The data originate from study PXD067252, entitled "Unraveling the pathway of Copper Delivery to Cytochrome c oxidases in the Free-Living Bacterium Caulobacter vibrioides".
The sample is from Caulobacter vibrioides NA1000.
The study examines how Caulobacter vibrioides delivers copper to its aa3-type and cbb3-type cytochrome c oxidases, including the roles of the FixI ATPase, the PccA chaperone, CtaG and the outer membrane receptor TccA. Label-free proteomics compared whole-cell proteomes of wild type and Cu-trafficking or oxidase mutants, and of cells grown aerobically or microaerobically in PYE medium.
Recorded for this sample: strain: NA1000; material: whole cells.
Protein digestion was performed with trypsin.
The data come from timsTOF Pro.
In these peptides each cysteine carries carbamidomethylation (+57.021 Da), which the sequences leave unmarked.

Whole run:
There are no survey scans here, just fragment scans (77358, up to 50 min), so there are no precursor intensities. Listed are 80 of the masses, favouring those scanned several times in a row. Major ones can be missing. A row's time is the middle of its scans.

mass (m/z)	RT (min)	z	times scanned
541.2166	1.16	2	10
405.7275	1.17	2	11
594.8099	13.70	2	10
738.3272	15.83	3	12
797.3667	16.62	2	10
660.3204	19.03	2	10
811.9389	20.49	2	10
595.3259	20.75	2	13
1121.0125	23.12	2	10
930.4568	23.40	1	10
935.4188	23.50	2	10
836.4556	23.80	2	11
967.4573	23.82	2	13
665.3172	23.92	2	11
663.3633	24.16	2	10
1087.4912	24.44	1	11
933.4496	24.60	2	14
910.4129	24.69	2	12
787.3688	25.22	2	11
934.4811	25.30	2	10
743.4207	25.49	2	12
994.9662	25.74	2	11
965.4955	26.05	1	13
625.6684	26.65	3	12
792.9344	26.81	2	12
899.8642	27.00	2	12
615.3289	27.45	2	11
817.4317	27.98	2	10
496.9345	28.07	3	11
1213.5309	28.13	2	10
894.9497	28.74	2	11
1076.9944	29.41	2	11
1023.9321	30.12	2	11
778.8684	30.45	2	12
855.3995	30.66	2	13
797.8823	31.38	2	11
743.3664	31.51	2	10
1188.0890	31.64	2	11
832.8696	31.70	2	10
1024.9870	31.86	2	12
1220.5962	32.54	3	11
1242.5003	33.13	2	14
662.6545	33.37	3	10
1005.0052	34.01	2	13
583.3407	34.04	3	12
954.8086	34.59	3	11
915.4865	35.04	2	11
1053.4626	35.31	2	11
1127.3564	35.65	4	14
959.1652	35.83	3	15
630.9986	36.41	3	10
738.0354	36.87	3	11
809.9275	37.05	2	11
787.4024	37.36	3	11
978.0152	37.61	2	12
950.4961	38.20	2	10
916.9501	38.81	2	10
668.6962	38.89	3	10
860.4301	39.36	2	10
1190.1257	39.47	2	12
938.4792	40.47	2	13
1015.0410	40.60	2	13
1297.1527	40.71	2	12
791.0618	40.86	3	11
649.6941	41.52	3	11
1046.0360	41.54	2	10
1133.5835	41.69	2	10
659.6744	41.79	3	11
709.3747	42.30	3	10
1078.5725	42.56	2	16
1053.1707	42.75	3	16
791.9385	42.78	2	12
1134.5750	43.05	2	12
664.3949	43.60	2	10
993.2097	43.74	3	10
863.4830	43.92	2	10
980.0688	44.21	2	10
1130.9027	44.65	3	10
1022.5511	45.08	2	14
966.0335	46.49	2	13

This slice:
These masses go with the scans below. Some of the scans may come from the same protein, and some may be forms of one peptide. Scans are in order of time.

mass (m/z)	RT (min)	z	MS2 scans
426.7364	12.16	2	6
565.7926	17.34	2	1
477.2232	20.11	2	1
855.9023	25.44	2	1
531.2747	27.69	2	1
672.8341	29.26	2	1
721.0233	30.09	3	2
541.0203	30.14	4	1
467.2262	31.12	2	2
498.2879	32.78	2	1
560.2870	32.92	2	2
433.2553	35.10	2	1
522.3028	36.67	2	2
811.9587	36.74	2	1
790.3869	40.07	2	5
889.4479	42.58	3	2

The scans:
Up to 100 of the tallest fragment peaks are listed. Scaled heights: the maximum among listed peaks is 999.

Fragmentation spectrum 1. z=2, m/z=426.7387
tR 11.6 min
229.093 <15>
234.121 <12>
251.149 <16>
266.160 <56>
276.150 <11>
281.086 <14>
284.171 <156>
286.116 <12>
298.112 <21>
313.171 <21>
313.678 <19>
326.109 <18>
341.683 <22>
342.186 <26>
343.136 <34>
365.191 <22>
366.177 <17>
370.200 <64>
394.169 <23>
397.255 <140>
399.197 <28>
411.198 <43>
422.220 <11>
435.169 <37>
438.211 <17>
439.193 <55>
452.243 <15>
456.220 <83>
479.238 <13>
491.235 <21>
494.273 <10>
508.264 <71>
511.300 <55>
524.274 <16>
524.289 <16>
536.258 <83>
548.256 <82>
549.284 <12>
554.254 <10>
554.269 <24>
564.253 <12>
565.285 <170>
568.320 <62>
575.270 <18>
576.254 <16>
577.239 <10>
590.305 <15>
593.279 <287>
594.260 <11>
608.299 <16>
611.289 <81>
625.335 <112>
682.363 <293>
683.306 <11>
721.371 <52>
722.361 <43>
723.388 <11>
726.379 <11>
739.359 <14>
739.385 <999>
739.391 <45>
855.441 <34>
Candidate sequences:
1. IGGGGNIHK - almost certain, 99%
Protein: Aminopeptidase N (CCNA_03680, A0A0H3CCT8)
Fragment matches: int GGN (229.093), int IH (251.149), y2-H2O (266.160), y5-NH3++ (276.150), y2 (284.171), int GGGN (286.116), y6++ (313.171), y7++ (341.683), int NIH (365.191), y8++ (370.200), y3 (397.255), b6-H2O (438.211), b6-NH3 (439.193), b6 (456.220), y4-NH3 (494.273), y4 (511.300), y5 (568.320), y6 (625.335), y7 (682.363), y8-NH3 (722.361), y8 (739.385)

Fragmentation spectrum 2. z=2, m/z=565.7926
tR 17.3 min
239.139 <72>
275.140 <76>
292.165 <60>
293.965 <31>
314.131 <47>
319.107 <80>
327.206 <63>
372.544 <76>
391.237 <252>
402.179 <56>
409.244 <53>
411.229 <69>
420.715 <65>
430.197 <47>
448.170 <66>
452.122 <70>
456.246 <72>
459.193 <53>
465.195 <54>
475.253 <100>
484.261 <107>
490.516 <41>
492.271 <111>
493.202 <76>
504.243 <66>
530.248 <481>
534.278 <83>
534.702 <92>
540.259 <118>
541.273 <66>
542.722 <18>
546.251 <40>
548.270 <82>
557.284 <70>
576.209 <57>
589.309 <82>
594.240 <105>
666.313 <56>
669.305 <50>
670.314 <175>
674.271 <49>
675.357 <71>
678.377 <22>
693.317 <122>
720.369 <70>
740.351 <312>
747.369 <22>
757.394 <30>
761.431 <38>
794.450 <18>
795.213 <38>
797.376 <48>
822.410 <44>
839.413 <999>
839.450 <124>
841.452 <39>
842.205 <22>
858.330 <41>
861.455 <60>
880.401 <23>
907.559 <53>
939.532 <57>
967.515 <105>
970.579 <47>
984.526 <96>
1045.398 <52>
Candidate sequences:
1. YKVAEETYK - almost certain, 99%
Protein: Aminopeptidase N (CCNA_03680, A0A0H3CCT8)
Fragment matches: b2-NH3 (275.140), b2 (292.165), b3 (391.237), y3 (411.229), y8-H2O++ (475.253), y8++ (484.261), y4 (540.259), parent-NH3++ (557.284), y5 (669.305), b6 (720.369), y6 (740.351), y7 (839.413), y8 (967.515)

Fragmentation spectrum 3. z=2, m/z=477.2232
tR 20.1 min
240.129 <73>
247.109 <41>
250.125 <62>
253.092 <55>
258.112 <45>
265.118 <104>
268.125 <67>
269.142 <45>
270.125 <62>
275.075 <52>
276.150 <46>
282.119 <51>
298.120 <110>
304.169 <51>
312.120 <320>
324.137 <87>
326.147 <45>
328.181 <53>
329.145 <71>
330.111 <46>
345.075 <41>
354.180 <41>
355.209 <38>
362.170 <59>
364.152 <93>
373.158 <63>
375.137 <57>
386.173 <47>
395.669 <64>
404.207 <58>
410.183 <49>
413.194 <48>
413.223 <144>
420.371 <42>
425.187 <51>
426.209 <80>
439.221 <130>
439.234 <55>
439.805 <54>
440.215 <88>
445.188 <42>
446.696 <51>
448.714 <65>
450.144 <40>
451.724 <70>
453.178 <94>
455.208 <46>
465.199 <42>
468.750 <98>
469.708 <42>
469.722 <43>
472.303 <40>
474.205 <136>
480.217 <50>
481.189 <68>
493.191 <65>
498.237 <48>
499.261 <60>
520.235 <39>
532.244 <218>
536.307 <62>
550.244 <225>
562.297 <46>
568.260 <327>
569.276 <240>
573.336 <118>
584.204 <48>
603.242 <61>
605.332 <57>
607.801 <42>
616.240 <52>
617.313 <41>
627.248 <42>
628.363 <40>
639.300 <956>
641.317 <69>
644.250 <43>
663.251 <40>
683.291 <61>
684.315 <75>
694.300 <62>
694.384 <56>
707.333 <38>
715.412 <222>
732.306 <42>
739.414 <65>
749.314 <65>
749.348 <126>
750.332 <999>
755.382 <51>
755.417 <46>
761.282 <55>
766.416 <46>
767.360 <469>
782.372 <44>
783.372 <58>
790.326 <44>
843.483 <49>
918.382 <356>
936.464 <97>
Candidate sequences:
1. WQAEYEK - almost certain, 99%
Protein: Aminopeptidase N (CCNA_03680, A0A0H3CCT8)
Fragment matches: b2-NH3 (298.120), int QAE (329.145), int AEY (364.152), y3 (439.221), int AEYE (493.191), y4 (568.260), y5 (639.300), y6-H2O (749.348), y6-NH3 (750.332), y6 (767.360)

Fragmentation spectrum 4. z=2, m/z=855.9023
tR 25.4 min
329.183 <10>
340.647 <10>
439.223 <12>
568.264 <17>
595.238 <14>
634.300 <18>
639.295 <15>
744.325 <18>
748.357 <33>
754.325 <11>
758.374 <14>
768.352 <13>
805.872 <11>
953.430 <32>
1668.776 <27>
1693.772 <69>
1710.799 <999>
Against scan 3, this peptide measures about 757.36 Da heavier. Recurring here: scan 3's y3, y4 and y5.
Candidate sequences:
1. TNIDGEKWQAEYEK - highly likely, 90%
Protein: Aminopeptidase N (CCNA_03680, A0A0H3CCT8)
Fragment matches: b3 (329.183), y3 (439.223), y4 (568.264), y10++ (634.300), y5 (639.295), y12++ (748.357), b7 (758.374), y7 (953.430), parent (1710.799)

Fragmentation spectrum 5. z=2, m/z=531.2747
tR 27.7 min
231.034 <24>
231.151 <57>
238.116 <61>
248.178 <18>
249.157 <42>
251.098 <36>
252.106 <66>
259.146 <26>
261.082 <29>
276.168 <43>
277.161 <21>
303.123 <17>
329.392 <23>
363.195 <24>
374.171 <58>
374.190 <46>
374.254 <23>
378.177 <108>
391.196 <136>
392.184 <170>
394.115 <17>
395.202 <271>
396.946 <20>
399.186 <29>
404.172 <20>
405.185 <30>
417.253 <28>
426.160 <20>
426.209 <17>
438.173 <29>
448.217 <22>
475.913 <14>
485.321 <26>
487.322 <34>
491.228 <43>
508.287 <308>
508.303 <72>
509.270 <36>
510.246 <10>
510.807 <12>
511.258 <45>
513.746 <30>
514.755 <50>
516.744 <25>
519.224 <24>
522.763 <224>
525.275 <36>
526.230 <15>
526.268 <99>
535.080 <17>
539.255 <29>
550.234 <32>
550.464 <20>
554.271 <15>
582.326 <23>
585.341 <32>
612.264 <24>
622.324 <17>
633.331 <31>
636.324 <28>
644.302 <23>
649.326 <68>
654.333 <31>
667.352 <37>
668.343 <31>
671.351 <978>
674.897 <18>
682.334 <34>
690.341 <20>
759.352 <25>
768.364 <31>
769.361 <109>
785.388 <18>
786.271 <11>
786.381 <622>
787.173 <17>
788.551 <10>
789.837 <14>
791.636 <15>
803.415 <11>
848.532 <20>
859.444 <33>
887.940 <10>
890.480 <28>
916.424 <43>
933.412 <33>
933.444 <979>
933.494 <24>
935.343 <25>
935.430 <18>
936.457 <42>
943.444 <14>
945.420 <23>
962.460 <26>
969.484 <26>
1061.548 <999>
Candidate sequences:
1. KFDYLYGR - almost certain, 99%
Protein: Aminopeptidase N (CCNA_03680, A0A0H3CCT8)
Fragment matches: a2 (248.178), b2-NH3 (259.146), b2 (276.168), b3-NH3 (374.171), y3-NH3 (378.177), b3 (391.196), int DYL (392.184), y3 (395.202), y4 (508.287), parent-NH3++ (522.763), b5-H2O (649.326), y5-NH3 (654.333), b5 (667.352), y5 (671.351), y6-H2O (768.364), y6-NH3 (769.361), y6 (786.381), y7-NH3 (916.424), y7 (933.444)

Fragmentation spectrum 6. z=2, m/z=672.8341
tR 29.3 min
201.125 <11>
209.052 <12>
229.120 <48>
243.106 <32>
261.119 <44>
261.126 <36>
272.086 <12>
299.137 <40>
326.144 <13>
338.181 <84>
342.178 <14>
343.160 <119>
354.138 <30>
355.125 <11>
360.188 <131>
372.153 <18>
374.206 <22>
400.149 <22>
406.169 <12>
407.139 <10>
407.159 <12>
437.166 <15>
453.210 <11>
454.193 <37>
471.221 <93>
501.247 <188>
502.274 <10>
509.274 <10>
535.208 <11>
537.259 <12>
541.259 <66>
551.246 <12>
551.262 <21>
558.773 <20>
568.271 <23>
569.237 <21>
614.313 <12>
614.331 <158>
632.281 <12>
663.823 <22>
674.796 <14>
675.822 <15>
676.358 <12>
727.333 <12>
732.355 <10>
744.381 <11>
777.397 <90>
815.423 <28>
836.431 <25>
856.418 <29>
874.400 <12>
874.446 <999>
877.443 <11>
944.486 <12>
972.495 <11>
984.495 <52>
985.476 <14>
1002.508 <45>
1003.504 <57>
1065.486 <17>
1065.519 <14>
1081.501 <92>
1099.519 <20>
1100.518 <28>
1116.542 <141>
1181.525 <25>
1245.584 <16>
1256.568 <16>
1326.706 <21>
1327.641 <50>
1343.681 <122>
Candidate sequences:
1. VENQPYIYYR - almost certain, 99%
Protein: Aminopeptidase N (CCNA_03680, A0A0H3CCT8)
Fragment matches: a2 (201.125), b2 (229.120), int PY (261.126), y2 (338.181), b3 (343.160), int ENQ-H2O (354.138), int ENQ (372.153), int PYI (374.206), b4-H2O (453.210), b4-NH3 (454.193), b4 (471.221), y3 (501.247), b5-NH3 (551.246), y8++ (558.773), b5 (568.271), y4 (614.331), parent-H2O++ (663.823), y5 (777.397), y6 (874.446), y7-NH3 (985.476), y7 (1002.508), y8-NH3 (1099.519), y8 (1116.542), y9 (1245.584)

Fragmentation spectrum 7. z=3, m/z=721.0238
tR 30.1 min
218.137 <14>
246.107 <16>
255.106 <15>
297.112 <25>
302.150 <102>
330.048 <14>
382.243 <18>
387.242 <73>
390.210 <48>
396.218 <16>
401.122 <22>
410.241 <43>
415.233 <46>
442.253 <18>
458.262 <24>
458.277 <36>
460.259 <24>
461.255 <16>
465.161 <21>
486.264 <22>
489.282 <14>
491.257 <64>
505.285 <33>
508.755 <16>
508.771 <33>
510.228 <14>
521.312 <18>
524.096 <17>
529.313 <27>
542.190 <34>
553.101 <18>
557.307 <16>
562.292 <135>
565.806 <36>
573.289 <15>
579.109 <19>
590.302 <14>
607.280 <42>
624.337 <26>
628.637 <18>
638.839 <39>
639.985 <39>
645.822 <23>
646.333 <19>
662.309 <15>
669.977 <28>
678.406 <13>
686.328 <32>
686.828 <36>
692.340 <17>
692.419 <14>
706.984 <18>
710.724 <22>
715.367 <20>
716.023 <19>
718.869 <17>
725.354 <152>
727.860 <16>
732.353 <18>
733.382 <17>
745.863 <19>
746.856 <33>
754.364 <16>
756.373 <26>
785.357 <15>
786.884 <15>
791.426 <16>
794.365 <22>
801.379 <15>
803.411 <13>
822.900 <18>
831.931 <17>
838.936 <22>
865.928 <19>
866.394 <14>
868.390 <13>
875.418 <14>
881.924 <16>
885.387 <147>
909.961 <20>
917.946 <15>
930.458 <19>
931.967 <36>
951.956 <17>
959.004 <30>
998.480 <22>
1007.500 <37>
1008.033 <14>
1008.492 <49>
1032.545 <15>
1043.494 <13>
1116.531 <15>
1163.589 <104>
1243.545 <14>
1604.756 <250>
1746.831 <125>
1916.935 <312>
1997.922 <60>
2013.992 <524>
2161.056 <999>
Candidate sequences:
1. FPGIAAPHKEDICYATTNR - almost certain, 99%
Protein: 4-hydroxy-3-methylbut-2-enyl diphosphate reductase (ispH, Q9A345)
Fragment matches: b3 (302.150), a4 (387.242), y3 (390.210), b8++ (396.218), int PGIAA (410.241), b4 (415.233), a5 (458.277), b9++ (460.259), b5 (486.264), y4 (491.257), int HKED (510.228), a6 (529.313), b6 (557.307), y5 (562.292), b11-H2O++ (573.289), b12++ (638.839), y6 (725.354), y12++ (754.364), b8 (791.426), y13-NH3++ (794.365), y7 (885.387), y16++ (930.458), y8 (998.480), y18++ (1007.500), b11 (1163.589), y13 (1604.756), y15 (1746.831), y17 (1916.935), y18 (2013.992), parent (2161.056)

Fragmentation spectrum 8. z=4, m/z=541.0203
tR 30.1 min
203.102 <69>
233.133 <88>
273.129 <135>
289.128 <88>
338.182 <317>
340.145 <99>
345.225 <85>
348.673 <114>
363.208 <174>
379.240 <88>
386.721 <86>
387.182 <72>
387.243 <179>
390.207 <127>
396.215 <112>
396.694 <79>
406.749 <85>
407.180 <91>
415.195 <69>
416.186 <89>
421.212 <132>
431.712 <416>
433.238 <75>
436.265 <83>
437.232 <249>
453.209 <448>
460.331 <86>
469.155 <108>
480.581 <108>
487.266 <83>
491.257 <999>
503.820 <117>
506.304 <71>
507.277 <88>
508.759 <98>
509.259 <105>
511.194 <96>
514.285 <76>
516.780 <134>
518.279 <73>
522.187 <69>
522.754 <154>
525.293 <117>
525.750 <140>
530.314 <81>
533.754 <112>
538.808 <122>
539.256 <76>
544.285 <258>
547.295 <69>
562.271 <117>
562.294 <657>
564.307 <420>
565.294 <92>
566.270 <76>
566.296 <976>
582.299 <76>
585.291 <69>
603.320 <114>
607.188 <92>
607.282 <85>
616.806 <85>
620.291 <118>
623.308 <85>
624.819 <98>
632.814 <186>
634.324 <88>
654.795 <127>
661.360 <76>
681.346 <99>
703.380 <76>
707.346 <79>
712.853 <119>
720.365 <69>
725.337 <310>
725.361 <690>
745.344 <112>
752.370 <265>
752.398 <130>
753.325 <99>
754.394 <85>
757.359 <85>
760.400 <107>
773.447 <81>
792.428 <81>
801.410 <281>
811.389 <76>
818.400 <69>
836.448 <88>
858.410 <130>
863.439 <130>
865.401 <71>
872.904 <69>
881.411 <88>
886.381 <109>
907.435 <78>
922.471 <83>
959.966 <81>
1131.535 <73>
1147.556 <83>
The same neutral mass as scan 7, in a different charge state and at about the same time. Recurring here: that scan's b8++, y3, y4, y5 and y6.
Candidate sequences:
1. FPGIAAPHKEDICYATTNR - highly likely, 90%
Protein: 4-hydroxy-3-methylbut-2-enyl diphosphate reductase (ispH, Q9A345)
Fragment matches: y3 (390.207), b8++ (396.215), y4 (491.257), y5-H2O (544.285), y5 (562.294), b11++ (582.299), int PHKED (607.282), y6-H2O (707.346), int PHKEDI (720.365), y6 (725.361), y12-H2O++ (745.344), y15-NH3++ (865.401)

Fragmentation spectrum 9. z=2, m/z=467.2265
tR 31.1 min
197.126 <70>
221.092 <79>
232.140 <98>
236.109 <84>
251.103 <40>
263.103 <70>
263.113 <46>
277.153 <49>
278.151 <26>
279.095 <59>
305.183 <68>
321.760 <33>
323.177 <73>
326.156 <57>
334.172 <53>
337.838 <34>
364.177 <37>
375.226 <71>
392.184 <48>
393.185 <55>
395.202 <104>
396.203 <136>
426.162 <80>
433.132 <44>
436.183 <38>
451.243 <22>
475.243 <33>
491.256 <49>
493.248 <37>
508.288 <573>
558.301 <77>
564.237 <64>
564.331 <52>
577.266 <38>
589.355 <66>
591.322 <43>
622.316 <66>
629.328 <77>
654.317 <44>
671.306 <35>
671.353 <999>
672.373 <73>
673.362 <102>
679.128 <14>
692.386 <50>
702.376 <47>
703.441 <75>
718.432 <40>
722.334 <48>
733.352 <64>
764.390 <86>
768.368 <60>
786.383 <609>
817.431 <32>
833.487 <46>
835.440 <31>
Relative to scan 5, this peptide measures about 128.10 Da lighter. Shared peaks include that scan's y3, y4, y5 and y6. Moved by the same mass: that scan's b3 to 263.103 (b2 here).
Candidate sequences:
1. FDYLYGR - almost certain, 99%
Protein: Aminopeptidase N (CCNA_03680, A0A0H3CCT8)
Fragment matches: int YG (221.092), y2 (232.140), b2 (263.103), int YL (277.153), int DYL (392.184), y3 (395.202), b3 (426.162), y4-NH3 (491.256), y4 (508.288), y5-NH3 (654.317), y5 (671.353), y6-H2O (768.368), y6 (786.383)

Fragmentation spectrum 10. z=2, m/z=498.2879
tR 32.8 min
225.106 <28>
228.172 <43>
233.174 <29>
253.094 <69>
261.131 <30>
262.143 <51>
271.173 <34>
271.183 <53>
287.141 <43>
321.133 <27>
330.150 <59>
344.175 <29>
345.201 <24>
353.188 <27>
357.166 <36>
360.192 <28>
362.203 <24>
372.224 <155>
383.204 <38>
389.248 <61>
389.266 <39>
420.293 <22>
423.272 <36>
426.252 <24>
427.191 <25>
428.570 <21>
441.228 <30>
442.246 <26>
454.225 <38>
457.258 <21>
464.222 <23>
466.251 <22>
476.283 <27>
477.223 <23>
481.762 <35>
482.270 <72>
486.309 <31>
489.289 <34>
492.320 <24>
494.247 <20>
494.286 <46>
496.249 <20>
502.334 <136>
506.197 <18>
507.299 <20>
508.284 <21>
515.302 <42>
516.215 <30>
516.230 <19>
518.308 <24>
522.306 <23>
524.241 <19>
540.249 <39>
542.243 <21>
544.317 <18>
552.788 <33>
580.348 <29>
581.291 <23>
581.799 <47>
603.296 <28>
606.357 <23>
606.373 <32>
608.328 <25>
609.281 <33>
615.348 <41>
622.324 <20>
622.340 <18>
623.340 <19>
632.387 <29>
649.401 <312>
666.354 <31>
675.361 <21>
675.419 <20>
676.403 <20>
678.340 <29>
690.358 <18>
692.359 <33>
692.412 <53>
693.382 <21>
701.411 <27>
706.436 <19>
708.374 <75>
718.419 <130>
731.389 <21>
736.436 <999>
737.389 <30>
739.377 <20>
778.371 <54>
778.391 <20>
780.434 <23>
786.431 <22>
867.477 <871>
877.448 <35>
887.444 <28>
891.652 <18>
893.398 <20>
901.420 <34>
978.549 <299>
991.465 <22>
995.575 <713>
Candidate sequences:
1. KMSFITLR - almost certain, 99%
Protein: Aminopeptidase N (CCNA_03680, A0A0H3CCT8)
Fragment matches: y2-NH3 (271.173), b3-NH3 (330.150), y3-NH3 (372.224), y3 (389.248), a4 (466.251), b4-NH3 (477.223), parent-H2O++ (489.289), b4 (494.247), y4 (502.334), y5 (649.401), b6-H2O (690.358), b6 (708.374), y6-H2O (718.419), y6 (736.436), y7 (867.477), parent (995.575)

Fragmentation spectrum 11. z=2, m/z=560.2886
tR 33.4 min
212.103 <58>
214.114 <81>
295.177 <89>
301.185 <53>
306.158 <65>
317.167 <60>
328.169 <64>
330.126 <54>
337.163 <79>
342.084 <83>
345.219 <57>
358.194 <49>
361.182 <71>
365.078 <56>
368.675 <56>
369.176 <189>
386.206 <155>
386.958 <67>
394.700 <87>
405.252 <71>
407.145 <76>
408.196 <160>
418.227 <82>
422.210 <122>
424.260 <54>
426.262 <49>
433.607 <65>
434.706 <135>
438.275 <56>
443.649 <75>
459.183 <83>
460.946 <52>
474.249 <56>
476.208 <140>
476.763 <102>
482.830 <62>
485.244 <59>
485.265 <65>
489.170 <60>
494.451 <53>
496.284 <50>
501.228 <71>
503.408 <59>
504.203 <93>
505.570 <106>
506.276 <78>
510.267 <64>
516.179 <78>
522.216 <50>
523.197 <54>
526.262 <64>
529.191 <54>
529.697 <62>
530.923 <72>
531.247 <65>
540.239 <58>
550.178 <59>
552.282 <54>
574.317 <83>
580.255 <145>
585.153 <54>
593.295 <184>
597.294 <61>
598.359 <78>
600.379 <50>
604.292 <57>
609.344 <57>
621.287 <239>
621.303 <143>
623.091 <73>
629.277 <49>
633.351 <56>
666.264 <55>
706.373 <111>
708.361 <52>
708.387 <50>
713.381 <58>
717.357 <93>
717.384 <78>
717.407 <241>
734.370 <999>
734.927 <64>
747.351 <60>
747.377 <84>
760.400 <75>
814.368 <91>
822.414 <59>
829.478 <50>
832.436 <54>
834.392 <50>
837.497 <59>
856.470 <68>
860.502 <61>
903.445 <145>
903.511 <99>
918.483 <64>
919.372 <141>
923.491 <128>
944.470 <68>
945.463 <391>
Candidate sequences: not identified

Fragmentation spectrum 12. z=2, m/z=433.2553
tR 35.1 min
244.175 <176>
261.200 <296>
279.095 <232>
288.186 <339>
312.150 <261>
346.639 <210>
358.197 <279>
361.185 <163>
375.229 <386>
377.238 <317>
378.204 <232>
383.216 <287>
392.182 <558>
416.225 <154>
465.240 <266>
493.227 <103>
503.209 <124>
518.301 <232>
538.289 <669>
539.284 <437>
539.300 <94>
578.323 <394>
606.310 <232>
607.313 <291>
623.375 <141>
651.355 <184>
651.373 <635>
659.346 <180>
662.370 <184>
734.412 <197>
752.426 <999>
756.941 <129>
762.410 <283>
Candidate sequences:
1. ITLYDLK - highly likely, 95%
Protein: Aminopeptidase N (CCNA_03680, A0A0H3CCT8)
Fragment matches: y3-NH3 (358.197), y3 (375.229), int TLY (378.204), int LYD (392.182), y4 (538.289), a5 (578.323), b5 (606.310), y5 (651.373), y6-H2O (734.412), y6 (752.426)

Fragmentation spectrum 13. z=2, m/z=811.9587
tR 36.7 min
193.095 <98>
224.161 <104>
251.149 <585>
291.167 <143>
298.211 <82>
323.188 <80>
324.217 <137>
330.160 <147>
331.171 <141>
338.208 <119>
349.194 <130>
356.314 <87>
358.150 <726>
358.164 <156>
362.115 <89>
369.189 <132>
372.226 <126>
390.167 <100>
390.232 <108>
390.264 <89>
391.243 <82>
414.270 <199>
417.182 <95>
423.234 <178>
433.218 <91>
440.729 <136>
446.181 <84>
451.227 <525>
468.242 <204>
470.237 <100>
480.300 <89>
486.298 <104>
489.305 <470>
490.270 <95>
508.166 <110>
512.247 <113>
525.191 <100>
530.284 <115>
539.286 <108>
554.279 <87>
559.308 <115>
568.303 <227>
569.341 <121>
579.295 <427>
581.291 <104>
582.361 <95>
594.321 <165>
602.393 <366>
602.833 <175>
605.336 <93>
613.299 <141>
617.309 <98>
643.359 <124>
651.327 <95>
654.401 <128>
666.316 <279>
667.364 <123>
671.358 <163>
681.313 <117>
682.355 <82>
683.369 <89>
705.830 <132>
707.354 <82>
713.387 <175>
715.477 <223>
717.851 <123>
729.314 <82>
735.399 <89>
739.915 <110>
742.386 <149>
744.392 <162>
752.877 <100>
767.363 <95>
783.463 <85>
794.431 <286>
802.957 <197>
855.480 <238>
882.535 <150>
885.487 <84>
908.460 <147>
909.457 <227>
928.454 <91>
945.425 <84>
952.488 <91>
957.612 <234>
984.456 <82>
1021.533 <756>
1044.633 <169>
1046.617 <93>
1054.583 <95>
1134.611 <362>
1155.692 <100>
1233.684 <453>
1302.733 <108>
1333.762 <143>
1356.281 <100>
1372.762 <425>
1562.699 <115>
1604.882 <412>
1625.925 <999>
Candidate sequences:
1. HLAEQSELILVVGSK - almost certain, 99%
Protein: 4-hydroxy-3-methylbut-2-enyl diphosphate reductase (ispH, Q9A345)
Fragment matches: b2 (251.149), y3 (291.167), y4-H2O (372.226), y4 (390.232), a4 (423.234), b4-H2O (433.218), b4 (451.227), y5 (489.305), b10-NH3++ (559.308), b5 (579.295), y6 (602.393), b6 (666.316), y7 (715.477), parent-H2O++ (802.957), b8 (908.460), y9 (957.612), b9 (1021.533), y10 (1044.633), b10 (1134.611), b11 (1233.684), y13 (1372.762)
Probably mixed in: GHYSLLAIDAPAPAVK (2+, m/z 811.95): b3 (358.150), y4 (414.270), y6 (582.361), b7 (742.386)

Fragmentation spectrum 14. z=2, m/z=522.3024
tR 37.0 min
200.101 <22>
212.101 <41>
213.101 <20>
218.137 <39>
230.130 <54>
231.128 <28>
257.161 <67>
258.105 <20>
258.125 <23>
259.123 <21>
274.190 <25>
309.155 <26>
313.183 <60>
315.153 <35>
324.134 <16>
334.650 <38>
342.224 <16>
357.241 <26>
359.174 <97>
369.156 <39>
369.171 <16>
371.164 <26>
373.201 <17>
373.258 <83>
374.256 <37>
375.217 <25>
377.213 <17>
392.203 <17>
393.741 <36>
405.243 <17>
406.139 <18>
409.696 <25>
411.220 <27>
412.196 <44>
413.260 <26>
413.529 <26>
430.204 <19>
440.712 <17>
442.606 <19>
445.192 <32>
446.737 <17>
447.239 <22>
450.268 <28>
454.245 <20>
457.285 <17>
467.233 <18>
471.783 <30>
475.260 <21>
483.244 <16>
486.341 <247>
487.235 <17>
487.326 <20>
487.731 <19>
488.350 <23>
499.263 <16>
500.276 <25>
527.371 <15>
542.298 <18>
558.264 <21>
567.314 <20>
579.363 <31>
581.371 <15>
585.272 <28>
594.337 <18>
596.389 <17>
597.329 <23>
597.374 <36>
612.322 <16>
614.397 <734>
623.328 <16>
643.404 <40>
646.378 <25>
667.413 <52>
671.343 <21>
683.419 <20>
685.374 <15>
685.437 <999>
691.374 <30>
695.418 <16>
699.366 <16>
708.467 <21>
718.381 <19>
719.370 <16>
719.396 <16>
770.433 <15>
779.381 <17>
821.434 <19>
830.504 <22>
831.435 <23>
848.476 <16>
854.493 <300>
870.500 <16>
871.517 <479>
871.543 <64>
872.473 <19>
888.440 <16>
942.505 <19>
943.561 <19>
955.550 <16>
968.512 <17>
Candidate sequences:
1. TAWAQLVVR - almost certain, 99%
Protein: Aminopeptidase N (CCNA_03680, A0A0H3CCT8)
Fragment matches: int AW-CO (230.130), y2-NH3 (257.161), int AW (258.125), y2 (274.190), b3 (359.174), y3 (373.258), b4-H2O (412.196), b4 (430.204), y8++ (471.783), y4 (486.341), b5 (558.264), y5-NH3 (597.374), y5 (614.397), b6 (671.343), y6 (685.437), b7 (770.433), y7-NH3 (854.493), y7 (871.517)

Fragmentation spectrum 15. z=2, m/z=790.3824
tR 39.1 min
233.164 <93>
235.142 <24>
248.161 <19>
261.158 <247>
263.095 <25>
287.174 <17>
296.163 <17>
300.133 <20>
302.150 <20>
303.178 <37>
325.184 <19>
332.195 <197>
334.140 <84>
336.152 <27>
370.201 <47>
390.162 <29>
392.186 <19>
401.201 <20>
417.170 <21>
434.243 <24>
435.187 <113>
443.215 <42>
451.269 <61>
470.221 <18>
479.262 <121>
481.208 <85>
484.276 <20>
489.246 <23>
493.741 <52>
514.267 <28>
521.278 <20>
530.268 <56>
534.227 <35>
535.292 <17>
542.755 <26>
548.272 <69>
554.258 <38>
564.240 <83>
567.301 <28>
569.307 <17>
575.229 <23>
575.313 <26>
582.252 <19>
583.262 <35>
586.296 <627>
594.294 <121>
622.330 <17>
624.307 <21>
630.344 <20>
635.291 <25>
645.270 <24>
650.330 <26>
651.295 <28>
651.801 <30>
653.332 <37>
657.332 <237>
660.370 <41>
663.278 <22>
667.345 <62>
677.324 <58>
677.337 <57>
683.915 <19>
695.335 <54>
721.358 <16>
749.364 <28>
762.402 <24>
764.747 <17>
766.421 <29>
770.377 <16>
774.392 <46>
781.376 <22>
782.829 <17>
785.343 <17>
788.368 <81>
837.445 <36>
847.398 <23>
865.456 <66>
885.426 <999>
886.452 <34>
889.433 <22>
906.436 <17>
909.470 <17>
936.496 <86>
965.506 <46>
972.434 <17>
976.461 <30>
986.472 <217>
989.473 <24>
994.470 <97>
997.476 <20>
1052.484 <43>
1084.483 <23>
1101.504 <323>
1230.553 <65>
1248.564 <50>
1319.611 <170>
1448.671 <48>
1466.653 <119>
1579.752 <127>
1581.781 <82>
Candidate sequences:
1. IFAFDTPMAPGEQR - almost certain, 99%
Protein: Aminopeptidase N (CCNA_03680, A0A0H3CCT8)
Fragment matches: a2 (233.164), b2 (261.158), y2 (303.178), b3 (332.195), int AFD (334.140), int AFDT (435.187), y8++ (443.215), a4 (451.269), b4 (479.262), int FAFD (481.208), y4 (489.246), y9++ (493.741), y5 (586.296), b5 (594.294), y12-H2O++ (651.295), y12-NH3++ (651.801), y6 (657.332), a6 (667.345), b6-H2O (677.324), b6 (695.335), y7-H2O (770.377), b7-H2O (774.392), parent-H2O++ (781.376), y7 (788.368), y8 (885.426), b9-H2O (976.461), y9 (986.472), b9 (994.470), y10-NH3 (1084.483), y10 (1101.504), y11-H2O (1230.553), y11 (1248.564), y12 (1319.611), y13-H2O (1448.671), y13 (1466.653), parent (1579.752)

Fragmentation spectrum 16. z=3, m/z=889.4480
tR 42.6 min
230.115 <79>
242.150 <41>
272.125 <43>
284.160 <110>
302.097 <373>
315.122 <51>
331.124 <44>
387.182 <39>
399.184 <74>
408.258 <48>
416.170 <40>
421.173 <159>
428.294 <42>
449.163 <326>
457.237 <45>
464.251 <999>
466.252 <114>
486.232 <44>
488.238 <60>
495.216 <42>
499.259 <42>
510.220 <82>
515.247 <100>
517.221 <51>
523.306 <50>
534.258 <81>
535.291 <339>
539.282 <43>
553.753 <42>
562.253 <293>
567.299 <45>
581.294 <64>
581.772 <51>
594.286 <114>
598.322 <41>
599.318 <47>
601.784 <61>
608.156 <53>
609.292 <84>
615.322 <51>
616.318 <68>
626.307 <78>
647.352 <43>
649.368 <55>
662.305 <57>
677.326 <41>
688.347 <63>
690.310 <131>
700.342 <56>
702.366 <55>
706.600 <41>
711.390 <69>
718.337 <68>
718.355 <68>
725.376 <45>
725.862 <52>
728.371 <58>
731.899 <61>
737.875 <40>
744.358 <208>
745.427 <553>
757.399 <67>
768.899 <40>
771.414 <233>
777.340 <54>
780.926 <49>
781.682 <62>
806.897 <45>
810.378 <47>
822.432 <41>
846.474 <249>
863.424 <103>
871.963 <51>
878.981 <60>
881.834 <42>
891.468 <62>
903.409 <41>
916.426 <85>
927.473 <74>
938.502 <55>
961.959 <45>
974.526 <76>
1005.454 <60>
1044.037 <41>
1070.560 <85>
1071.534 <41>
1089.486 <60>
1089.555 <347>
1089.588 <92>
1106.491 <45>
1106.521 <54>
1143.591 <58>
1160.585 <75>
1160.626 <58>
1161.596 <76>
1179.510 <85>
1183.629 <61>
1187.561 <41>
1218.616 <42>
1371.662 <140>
Candidate sequences:
1. DADFIQSDITVTTVADQTPIAPGYK - almost certain, 99%
Protein: Aminopeptidase N (CCNA_03680, A0A0H3CCT8)
Fragment matches: int QT (230.115), int IQ (242.150), b3 (302.097), int QSD (331.124), a4 (421.173), b4 (449.163), y4 (464.251), a5 (534.258), y5 (535.291), b5 (562.253), int PIAPGY (599.318), b6 (690.310), y7 (745.427), b7 (777.340), y15++ (780.926), y16-H2O++ (822.432), y8 (846.474), y17-H2O++ (878.981), y9 (974.526), b9 (1005.454), y20-H2O++ (1044.037), y10-H2O (1071.534), b10-NH3 (1089.486), y10 (1089.555), b10 (1106.491), y11 (1160.585), y11 isotope (1161.596), b11-H2O (1187.561)

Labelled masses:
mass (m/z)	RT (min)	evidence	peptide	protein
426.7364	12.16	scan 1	IGGGGNIHK	Aminopeptidase N (A0A0H3CCT8)
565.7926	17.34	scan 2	YKVAEETYK	Aminopeptidase N (A0A0H3CCT8)
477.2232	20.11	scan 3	WQAEYEK	Aminopeptidase N (A0A0H3CCT8)
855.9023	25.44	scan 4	TNIDGEKWQAEYEK	Aminopeptidase N (A0A0H3CCT8)
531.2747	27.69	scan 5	KFDYLYGR	Aminopeptidase N (A0A0H3CCT8)
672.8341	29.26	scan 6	VENQPYIYYR	Aminopeptidase N (A0A0H3CCT8)
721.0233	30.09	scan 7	FPGIAAPHKEDICYATTNR	ispH
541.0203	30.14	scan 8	FPGIAAPHKEDICYATTNR	ispH
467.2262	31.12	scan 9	FDYLYGR	Aminopeptidase N (A0A0H3CCT8)
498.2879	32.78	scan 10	KMSFITLR	Aminopeptidase N (A0A0H3CCT8)
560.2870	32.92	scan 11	unlabelled	-
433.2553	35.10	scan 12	ITLYDLK	Aminopeptidase N (A0A0H3CCT8)
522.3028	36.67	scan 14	TAWAQLVVR	Aminopeptidase N (A0A0H3CCT8)
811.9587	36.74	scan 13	HLAEQSELILVVGSK	ispH
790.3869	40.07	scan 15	IFAFDTPMAPGEQR	Aminopeptidase N (A0A0H3CCT8)
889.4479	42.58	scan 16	DADFIQSDITVTTVADQTPIAPGYK	Aminopeptidase N (A0A0H3CCT8)

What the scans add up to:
- Scans 1, 2, 3, 4, 5, 6, 9, 10, 12, 14, 15 and 16: 12 peptides of Aminopeptidase N (CCNA_03680, A0A0H3CCT8). These scans cover residues 41-49, 97-104, 301-309, 598-611, 690-711, 783-807, 838-846, 1006-1015 and 1080-1086 of its 1195 residues.
- Scans 7, 8 and 13: 2 peptides of 4-hydroxy-3-methylbut-2-enyl diphosphate reductase (ispH, Q9A345). These scans cover residues 193-211 and 217-231 of its 319 residues.